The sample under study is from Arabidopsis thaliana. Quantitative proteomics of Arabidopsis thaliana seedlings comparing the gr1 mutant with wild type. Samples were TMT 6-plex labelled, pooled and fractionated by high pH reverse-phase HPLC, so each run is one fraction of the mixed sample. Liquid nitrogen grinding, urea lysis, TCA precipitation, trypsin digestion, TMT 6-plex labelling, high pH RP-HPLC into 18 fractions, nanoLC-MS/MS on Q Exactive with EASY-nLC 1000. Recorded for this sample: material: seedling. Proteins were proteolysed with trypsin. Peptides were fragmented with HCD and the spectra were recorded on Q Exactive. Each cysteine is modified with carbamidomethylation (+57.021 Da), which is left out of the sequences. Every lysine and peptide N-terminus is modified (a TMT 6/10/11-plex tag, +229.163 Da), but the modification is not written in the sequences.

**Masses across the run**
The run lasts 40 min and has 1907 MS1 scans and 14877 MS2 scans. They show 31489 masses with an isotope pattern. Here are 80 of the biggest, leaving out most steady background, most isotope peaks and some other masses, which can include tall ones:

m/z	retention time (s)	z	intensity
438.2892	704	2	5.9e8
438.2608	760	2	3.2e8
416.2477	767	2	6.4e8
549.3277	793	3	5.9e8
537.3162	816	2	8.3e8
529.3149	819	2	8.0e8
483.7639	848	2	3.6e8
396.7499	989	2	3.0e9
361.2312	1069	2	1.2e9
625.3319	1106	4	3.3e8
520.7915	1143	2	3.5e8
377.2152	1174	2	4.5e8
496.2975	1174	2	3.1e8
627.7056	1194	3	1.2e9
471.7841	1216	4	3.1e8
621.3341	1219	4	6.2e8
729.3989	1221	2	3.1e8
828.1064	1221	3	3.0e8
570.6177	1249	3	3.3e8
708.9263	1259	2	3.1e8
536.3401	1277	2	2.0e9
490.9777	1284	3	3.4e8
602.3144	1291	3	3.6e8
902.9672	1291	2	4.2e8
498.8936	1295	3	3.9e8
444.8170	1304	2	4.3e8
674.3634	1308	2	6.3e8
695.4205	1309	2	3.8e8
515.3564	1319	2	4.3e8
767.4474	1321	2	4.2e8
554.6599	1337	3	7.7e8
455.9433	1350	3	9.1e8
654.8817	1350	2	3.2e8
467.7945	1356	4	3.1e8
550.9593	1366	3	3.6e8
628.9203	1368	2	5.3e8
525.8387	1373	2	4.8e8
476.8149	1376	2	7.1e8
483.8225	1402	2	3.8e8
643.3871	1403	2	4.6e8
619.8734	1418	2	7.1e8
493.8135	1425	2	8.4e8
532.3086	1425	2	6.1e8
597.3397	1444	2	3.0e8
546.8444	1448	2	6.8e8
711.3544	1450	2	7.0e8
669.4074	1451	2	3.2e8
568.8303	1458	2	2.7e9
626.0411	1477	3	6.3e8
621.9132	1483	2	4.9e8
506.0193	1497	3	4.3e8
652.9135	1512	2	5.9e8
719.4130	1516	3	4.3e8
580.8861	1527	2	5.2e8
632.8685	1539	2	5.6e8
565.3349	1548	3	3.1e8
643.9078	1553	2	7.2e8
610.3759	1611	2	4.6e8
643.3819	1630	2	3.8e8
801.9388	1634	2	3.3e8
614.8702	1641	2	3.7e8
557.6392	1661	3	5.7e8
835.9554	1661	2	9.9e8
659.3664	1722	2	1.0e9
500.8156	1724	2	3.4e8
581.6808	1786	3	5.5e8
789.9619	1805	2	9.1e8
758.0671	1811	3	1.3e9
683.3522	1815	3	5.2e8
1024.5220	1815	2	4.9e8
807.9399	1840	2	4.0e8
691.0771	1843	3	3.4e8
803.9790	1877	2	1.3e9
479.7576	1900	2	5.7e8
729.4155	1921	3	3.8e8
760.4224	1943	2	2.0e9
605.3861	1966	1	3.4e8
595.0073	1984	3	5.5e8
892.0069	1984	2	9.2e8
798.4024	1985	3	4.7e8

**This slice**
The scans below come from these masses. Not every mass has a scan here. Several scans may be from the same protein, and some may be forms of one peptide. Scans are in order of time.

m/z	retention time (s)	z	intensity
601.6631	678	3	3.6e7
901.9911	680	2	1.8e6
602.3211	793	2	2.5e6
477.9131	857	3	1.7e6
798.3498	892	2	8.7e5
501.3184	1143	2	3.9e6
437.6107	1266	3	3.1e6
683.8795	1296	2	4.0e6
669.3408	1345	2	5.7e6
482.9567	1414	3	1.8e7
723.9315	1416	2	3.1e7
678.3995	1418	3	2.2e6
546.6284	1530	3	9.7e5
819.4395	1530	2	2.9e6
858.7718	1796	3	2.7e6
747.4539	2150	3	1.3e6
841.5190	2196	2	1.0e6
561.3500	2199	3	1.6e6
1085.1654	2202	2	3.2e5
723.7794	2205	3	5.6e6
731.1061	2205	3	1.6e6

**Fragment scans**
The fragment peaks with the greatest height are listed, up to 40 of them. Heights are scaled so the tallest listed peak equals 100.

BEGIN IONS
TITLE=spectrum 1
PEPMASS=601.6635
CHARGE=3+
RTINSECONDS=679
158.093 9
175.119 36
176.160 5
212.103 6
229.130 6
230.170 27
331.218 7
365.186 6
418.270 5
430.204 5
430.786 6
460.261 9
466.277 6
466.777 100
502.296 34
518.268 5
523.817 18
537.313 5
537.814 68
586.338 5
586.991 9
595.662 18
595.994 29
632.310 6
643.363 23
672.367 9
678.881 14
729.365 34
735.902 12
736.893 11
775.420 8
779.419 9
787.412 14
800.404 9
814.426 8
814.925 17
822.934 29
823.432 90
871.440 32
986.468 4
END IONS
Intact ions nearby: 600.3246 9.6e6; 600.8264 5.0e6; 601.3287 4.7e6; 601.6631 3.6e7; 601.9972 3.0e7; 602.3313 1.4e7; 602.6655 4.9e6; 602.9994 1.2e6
Explained peaks:
- 466.777: b4++
- 537.814: b6++
- 175.119: y1
- 729.365: y7
- 502.296: b5++
- 871.440: y9
- 595.994: parent-NH3+++
- 230.170: tag ion
- 643.363: b8++
- 595.662: parent-H2O+++
- 678.881: b9++
- 735.902: b10++
- 736.893: y12++
- 672.367: y11++
- 800.404: y8
- 158.093: y1-NH3
- 460.261: b2
- 779.419: b11++
- 331.218: b1
- 365.186: y7++
- 632.310: y6
- 212.103: internal PN
- 229.130: y2-NH3
- 518.268: y5
- 586.338: b7++
- 430.204: y4-NH3
- 986.468: y10
Top hit: TEKDAAPNANSAR
Conf.: 99%
Not ruled out: nothing close

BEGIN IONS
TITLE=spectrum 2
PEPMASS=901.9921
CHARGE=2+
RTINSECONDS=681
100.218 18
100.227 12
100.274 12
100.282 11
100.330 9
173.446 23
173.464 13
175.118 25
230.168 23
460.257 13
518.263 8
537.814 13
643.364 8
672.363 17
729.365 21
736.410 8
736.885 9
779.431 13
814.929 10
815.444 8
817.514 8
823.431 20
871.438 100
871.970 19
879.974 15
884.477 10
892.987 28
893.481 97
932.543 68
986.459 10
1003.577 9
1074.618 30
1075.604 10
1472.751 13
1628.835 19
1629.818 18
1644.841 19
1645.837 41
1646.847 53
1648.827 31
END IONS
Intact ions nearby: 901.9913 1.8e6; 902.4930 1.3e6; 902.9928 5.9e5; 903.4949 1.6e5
Same neutral mass as scan 1, in a different charge state and at about the same time. Shared peaks include scan 1's b11++, y1, y5, y7, y9, y10, y11++ and y12++.
Explained peaks:
- 871.438: y9
- 893.481: parent-NH3++
- 932.543: b4
- 1074.618: b6
- 892.987: parent-H2O++
- 175.118: y1
- 230.168: tag ion
- 729.365: y7
- 1628.835: b12
- 672.363: y11++
- 779.431: b11++
- 460.257: b2
- 537.814: b6++
- 1472.751: y12
- 986.459: y10
- 814.929: b12++
- 736.885: y12++
- 1003.577: b5
- 817.514: b3
- 518.263: y5
- 643.364: b8++
Top hit: TEKDAAPNANSAR
Conf.: 99%
Not ruled out: nothing close

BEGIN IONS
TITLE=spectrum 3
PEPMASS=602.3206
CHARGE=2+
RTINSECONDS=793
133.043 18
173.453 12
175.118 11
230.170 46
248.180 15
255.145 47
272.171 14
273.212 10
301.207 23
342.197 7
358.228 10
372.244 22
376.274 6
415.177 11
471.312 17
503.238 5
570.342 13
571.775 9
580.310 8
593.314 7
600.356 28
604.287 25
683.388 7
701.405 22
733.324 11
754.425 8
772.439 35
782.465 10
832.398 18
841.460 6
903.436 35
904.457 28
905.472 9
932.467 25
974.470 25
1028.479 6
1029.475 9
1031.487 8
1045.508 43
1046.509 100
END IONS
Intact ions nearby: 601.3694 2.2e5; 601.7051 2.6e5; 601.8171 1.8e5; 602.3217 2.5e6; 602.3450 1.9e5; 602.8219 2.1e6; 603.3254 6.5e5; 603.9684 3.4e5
Explained peaks:
- 255.145: y2-NH3
- 230.170: tag ion
- 903.436: y8
- 772.439: b6
- 600.356: b4
- 604.287: y5
- 932.467: b7
- 301.207: b1
- 372.244: b2
- 701.405: b5
- 832.398: y7
- 133.043: immonium C(cam)
- 471.312: b3
- 272.171: y2
- 415.177: y3-NH3
- 175.118: y1
- 733.324: y6
- 273.212: a1
- 754.425: b6-H2O
- 593.314: parent-H2O++
- 683.388: b5-H2O
- 503.238: y4
Top hit: AAVETACPR
Conf.: 99%
Not ruled out: nothing close

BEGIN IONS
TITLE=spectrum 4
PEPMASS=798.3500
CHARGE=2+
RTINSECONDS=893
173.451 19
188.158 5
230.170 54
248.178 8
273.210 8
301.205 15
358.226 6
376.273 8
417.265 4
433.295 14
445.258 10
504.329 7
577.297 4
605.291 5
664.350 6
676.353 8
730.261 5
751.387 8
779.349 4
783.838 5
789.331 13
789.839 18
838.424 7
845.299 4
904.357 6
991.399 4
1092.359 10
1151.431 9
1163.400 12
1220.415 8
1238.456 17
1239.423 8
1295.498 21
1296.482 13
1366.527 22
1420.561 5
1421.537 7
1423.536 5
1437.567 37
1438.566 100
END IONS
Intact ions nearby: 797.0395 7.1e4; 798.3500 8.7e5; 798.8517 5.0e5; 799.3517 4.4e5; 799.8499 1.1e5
Explained peaks: nothing assigned
Top hit: no peptide assigned

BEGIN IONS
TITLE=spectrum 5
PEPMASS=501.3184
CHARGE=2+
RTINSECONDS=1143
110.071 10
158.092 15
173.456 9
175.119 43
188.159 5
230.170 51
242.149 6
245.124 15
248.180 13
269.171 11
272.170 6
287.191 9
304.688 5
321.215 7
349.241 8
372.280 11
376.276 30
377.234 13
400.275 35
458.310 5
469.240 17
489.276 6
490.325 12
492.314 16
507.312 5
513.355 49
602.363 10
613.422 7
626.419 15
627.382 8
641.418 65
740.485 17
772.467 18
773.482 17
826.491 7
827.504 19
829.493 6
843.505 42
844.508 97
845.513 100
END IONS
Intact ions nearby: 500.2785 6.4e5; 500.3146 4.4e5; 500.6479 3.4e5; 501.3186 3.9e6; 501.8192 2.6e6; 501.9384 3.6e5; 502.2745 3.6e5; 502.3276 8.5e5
Explained peaks:
- 641.418: b4
- 230.170: tag ion
- 513.355: b3
- 175.119: y1
- 400.275: b2
- 740.485: b5
- 492.314: parent-H2O++
- 245.124: y2-NH3
- 158.092: y1-NH3
- 372.280: a2
- 602.363: y5
- 287.191: b1
- 613.422: a4
- 489.276: y4
Top hit: GIIQVSR
Conf.: 99%
Not ruled out: nothing close

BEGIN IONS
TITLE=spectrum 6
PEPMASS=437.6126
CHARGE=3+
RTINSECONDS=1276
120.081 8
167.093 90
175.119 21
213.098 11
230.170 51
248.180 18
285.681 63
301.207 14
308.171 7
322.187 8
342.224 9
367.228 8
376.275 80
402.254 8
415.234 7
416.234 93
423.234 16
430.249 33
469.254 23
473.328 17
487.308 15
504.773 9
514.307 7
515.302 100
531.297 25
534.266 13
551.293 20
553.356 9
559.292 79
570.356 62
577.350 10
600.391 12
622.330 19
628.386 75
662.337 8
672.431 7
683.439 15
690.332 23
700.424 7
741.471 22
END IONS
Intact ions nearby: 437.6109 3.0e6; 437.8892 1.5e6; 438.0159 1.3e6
Explained peaks:
- 416.234: b2
- 376.275: y1
- 628.386: b4
- 285.681: y3++
- 570.356: y3
- 230.170: tag ion
- 741.471: b5
- 683.439: y4
- 600.391: a4
- 342.224: y4++
- 308.171: internal LGH
Top hit: EGIVLGHK
Conf.: 75%
Not ruled out: nothing close

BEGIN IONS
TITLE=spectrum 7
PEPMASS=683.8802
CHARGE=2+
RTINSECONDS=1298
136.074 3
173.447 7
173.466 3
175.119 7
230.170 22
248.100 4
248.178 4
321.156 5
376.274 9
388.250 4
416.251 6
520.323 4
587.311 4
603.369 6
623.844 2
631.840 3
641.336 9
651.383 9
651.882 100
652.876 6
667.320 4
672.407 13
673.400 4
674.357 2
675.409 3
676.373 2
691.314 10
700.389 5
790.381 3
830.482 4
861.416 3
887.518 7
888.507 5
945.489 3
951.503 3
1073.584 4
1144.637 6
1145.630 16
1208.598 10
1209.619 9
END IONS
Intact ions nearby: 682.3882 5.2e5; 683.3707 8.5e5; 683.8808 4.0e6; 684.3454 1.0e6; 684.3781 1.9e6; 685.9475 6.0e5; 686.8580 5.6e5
Explained peaks:
- 651.882: parent-CH4SO++
- 230.170: tag ion
- 376.274: y1
- 416.251: b1
- 700.389: b5
- 830.482: y7-CH4SO
- 388.250: a1
- 520.323: y3
- 587.311: b4
- 951.503: y8
Top hit: WGGGIM[Oxidation]GSK
Conf.: 90%
Not ruled out: nothing close

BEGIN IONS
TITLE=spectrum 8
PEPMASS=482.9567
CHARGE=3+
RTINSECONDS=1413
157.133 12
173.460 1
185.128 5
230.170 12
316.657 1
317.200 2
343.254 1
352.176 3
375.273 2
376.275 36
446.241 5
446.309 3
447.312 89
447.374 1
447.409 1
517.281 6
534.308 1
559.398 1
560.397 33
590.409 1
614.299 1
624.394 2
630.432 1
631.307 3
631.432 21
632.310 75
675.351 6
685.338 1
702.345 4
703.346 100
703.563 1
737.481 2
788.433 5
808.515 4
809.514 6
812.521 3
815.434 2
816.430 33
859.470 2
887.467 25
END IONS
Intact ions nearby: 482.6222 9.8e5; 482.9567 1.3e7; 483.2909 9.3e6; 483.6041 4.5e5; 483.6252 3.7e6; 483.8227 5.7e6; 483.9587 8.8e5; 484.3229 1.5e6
Explained peaks:
- 703.346: b5
- 447.312: y2
- 632.310: b4
- 376.275: y1
- 560.397: y3
- 816.430: b6
- 887.467: b7
- 631.432: y4
- 230.170: tag ion
- 157.133: internal AL-CO
- 517.281: b3
- 675.351: a5
- 788.433: a6
- 185.128: internal AL
- 446.241: b2
- 317.200: b1
- 859.470: a7
- 614.299: b4-H2O
- 685.338: b5-H2O
Top hit: SEADALAIAK
Conf.: 99%
Not ruled out: nothing close

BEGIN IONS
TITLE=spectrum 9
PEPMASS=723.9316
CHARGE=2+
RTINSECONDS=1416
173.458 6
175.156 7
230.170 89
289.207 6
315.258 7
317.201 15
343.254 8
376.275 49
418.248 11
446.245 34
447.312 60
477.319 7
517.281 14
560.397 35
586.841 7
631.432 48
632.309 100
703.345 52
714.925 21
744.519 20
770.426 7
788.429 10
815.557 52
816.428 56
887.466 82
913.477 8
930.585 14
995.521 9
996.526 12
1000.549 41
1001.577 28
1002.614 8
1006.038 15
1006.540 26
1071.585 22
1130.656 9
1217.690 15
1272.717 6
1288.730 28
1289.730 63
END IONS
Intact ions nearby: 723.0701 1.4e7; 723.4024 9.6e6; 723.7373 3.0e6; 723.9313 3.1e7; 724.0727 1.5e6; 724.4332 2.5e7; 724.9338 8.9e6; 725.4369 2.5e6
Same neutral mass as scan 8, in a different charge state and at about the same time. Recurring here: that scan's b4, b5, b6, b7, y1, y2, y3 and y4.
Explained peaks:
- 632.309: b4
- 230.170: tag ion
- 887.466: b7
- 447.312: y2
- 816.428: b6
- 703.345: b5
- 815.557: y6
- 376.275: y1
- 631.432: y4
- 1000.549: b8
- 560.397: y3
- 446.245: b2
- 1071.585: b9
- 714.925: parent-H2O++
- 744.519: y5
- 317.201: b1
- 930.585: y7
- 517.281: b3
- 418.248: a2
- 788.429: a6
- 1130.656: y9
- 289.207: a1
Top hit: SEADALAIAK
Conf.: 99%
Not ruled out: nothing close

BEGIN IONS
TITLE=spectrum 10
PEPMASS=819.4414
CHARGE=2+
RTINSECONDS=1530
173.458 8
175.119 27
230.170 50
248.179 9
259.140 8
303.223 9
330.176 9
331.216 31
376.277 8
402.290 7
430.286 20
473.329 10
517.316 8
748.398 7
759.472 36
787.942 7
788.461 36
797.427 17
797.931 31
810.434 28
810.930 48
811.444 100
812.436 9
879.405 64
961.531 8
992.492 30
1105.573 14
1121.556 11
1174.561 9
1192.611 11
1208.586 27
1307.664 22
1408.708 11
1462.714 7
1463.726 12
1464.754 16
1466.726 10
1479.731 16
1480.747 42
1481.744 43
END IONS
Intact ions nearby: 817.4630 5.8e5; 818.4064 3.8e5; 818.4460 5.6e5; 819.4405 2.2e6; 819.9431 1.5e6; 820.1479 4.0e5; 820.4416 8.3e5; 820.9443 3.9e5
Explained peaks:
- 879.405: b6
- 230.170: tag ion
- 810.930: parent-NH3++
- 759.472: y7
- 331.216: b1
- 992.492: b7
- 810.434: parent-H2O++
- 1208.586: y11
- 175.119: y1
- 1307.664: y12
- 430.286: b2
- 1105.573: b8
- 1192.611: b9
- 1121.556: y10
- 330.176: y3-NH3
- 303.223: a1
- 517.316: b3
- 259.140: y2-NH3
- 961.531: y9
- 402.290: a2
Top hit: TVSCSDIISVATR
Conf.: 99%
Not ruled out: nothing close

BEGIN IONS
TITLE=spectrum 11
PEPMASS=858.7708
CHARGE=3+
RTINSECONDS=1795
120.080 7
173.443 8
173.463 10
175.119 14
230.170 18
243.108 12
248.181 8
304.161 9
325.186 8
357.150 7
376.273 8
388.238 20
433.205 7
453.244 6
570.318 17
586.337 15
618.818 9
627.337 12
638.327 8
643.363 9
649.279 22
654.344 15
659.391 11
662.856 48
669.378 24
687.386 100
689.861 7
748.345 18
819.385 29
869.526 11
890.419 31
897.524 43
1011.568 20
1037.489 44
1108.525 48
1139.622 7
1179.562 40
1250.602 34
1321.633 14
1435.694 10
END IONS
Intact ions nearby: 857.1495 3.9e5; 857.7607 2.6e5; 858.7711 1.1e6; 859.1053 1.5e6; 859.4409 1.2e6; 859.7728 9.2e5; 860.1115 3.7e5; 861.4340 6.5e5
Explained peaks:
- 687.386: b5
- 1108.525: y10
- 1037.489: y9
- 897.524: b7
- 1179.562: y11
- 1250.602: y12
- 890.419: y8
- 819.385: y7
- 669.378: b5-H2O
- 649.279: y5
- 1011.568: b8
- 388.238: b2
- 230.170: tag ion
- 748.345: y6
- 586.337: b4
- 1321.633: y13
- 175.119: y1
- 243.108: internal NQ
- 869.526: a7
- 659.391: a5
- 304.161: y2
- 325.186: internal PIN
- 638.327: internal PINQNA
- 1139.622: b9
- 357.150: internal NQN
- 433.205: y3
- 120.080: immonium F
- 453.244: internal PINQ
Top hit: SAPTTPINQNAAAAFAAVSEEER
Conf.: 99%
Not ruled out: nothing close

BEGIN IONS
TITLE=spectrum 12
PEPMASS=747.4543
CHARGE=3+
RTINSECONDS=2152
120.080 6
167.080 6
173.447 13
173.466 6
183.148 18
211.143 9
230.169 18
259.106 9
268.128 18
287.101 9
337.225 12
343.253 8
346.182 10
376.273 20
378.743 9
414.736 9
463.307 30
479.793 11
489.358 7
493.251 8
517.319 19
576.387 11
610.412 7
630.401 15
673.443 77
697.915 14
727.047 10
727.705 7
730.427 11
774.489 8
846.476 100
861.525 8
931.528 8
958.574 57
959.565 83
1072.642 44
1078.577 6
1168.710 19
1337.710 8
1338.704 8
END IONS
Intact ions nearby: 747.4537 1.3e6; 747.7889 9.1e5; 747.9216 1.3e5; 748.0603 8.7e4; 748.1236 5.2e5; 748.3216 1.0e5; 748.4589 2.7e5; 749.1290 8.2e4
Explained peaks:
- 846.476: b6
- 959.565: b7
- 673.443: y4
- 958.574: y7
- 1072.642: b8
- 463.307: y2
- 376.273: y1
- 1168.710: y9
- 517.319: b3
- 230.169: tag ion
- 183.148: internal LP-CO
- 630.401: b4
- 337.225: y4++
- 576.387: y3
- 479.793: y7++
- 211.143: internal LP
- 378.743: y5-H2O++
- 774.489: y5
- 861.525: y6
Top hit: SSLLTDLLPLPSTPISK
Conf.: 99%
Not ruled out: nothing close

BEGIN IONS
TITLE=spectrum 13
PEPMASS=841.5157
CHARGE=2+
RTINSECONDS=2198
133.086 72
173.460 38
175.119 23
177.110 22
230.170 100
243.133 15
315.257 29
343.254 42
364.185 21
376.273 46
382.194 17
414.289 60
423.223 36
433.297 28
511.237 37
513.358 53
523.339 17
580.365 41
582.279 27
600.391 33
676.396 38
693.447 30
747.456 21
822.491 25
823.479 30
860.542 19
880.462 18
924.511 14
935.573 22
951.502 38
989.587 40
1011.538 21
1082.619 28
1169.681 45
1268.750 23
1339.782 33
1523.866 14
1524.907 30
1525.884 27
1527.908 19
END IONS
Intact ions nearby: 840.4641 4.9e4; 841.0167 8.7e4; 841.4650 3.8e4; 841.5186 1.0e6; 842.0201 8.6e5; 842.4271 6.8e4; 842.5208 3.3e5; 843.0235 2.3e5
Explained peaks:
- 230.170: tag ion
- 414.289: b2
- 513.358: b3
- 376.273: y1
- 1169.681: y8
- 343.254: b1
- 580.365: y3
- 989.587: b7
- 600.391: b4
- 1339.782: y10
- 693.447: y4
- 315.257: a1
- 822.491: y5
- 1268.750: y9
- 935.573: y6
- 747.456: b5
- 860.542: b6
- 523.339: y2
- 243.133: internal LE
Top hit: IAVSFLELGFK
Conf.: 99%
Not ruled out: nothing close

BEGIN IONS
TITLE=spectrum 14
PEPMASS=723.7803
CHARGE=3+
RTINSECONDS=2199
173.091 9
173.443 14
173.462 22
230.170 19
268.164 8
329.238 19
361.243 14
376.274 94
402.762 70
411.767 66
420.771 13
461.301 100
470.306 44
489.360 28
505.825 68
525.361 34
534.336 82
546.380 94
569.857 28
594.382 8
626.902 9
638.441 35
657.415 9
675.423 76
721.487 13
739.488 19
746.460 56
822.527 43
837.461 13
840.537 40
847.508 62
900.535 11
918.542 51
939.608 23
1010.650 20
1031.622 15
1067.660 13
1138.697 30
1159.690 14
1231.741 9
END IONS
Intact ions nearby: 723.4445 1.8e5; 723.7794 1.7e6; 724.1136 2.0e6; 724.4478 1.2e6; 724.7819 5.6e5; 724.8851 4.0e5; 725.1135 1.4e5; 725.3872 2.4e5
Explained peaks:
- 546.380: y3
- 376.274: y1
- 675.423: y4
- 847.508: y6
- 746.460: y5
- 918.542: y7
- 822.527: b6-H2O
- 840.537: b6
- 638.441: b4
- 525.361: b3
- 1138.697: b10
- 489.360: y2
- 939.608: b7
- 1010.650: b8
- 230.170: tag ion
- 329.238: b1
- 739.488: b5
- 1031.622: y8
- 1159.690: y10
- 721.487: b5-H2O
- 1067.660: b9
- 900.535: y7-H2O
- 657.415: y4-H2O
- 173.091: internal AT
Top hit: VPVITTVAGALATAEGIK
Conf.: 99%
Not ruled out: nothing close

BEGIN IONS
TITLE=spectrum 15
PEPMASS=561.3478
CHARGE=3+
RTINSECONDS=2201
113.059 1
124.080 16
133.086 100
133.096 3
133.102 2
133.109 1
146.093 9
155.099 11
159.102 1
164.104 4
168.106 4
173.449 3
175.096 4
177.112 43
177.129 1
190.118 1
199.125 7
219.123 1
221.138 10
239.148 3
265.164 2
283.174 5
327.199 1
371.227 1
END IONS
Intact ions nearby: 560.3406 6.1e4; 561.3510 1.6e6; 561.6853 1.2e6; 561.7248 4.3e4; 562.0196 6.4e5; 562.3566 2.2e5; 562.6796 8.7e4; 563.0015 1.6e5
Explained peaks: nothing assigned
Top hit: IAVSFLELGFK
Conf.: 60%
Not ruled out: nothing close

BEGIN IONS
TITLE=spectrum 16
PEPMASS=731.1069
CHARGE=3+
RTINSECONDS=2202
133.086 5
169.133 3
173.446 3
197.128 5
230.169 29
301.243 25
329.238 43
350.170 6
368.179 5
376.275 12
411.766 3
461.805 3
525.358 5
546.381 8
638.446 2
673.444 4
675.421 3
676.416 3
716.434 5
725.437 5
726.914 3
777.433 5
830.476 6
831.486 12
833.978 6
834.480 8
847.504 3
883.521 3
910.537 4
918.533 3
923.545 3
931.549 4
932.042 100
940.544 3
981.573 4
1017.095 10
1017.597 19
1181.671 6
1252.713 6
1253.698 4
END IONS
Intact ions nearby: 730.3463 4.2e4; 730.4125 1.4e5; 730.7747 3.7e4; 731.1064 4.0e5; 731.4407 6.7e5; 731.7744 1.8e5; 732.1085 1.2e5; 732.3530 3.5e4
Explained peaks: nothing assigned
Top hit: not identified

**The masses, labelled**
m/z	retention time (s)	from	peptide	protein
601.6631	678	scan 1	TEKDAAPNANSAR	PER32 (or a close relative)
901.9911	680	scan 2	TEKDAAPNANSAR	PER32 (or a close relative)
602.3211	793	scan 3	AAVETACPR	PER32
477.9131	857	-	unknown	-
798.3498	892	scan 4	unknown	-
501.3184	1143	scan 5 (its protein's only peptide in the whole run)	GIIQVSR	hypothetical protein (A0A7G2ET13) (or a close relative) (rests on one peptide)
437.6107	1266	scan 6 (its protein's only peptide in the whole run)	EGIVLGHK (uncertain)	RNA-directed DNA polymerase (A0A178UUP2), if the peptide is right (rests on one peptide)
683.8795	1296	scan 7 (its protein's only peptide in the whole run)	WGGGIM[Oxidation]GSK	RPL7AA (or a close relative) (rests on one peptide)
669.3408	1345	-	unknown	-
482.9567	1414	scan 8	SEADALAIAK	CARB
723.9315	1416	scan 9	SEADALAIAK	CARB
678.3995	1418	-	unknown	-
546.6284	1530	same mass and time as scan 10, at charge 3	TVSCSDIISVATR	PER31
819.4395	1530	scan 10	TVSCSDIISVATR	PER31
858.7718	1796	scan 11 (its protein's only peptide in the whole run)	SAPTTPINQNAAAAFAAVSEEER	PCK1 (rests on one peptide)
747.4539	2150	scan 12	SSLLTDLLPLPSTPISK	PER31
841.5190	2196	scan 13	IAVSFLELGFK	CARB
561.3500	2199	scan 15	IAVSFLELGFK (uncertain)	CARB, if the peptide is right
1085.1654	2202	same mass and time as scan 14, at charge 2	VPVITTVAGALATAEGIK	CARB
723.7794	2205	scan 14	VPVITTVAGALATAEGIK	CARB
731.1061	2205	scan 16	unknown	-

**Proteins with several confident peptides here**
- Scans 1, 2 and 3: 2 peptides of Peroxidase 32 (PER32, Q9LHB9). These scans cover residues 92-104 and 114-122 of its 352 residues. 1 of the peptides could also come from a close relative.
- Scans 8, 9, 13 and 14: 3 peptides of Carbamoyl phosphate synthase arginine-specific large chain, chloroplastic (CARB, Q42601). These scans cover residues 800-809, 1065-1075 and 1144-1161 of its 1187 residues. Scan 15 may belong here too.
- Scans 10 and 12: 2 peptides of Peroxidase 31 (PER31, Q9LHA7). These scans cover residues 114-126 and 151-167 of its 316 residues.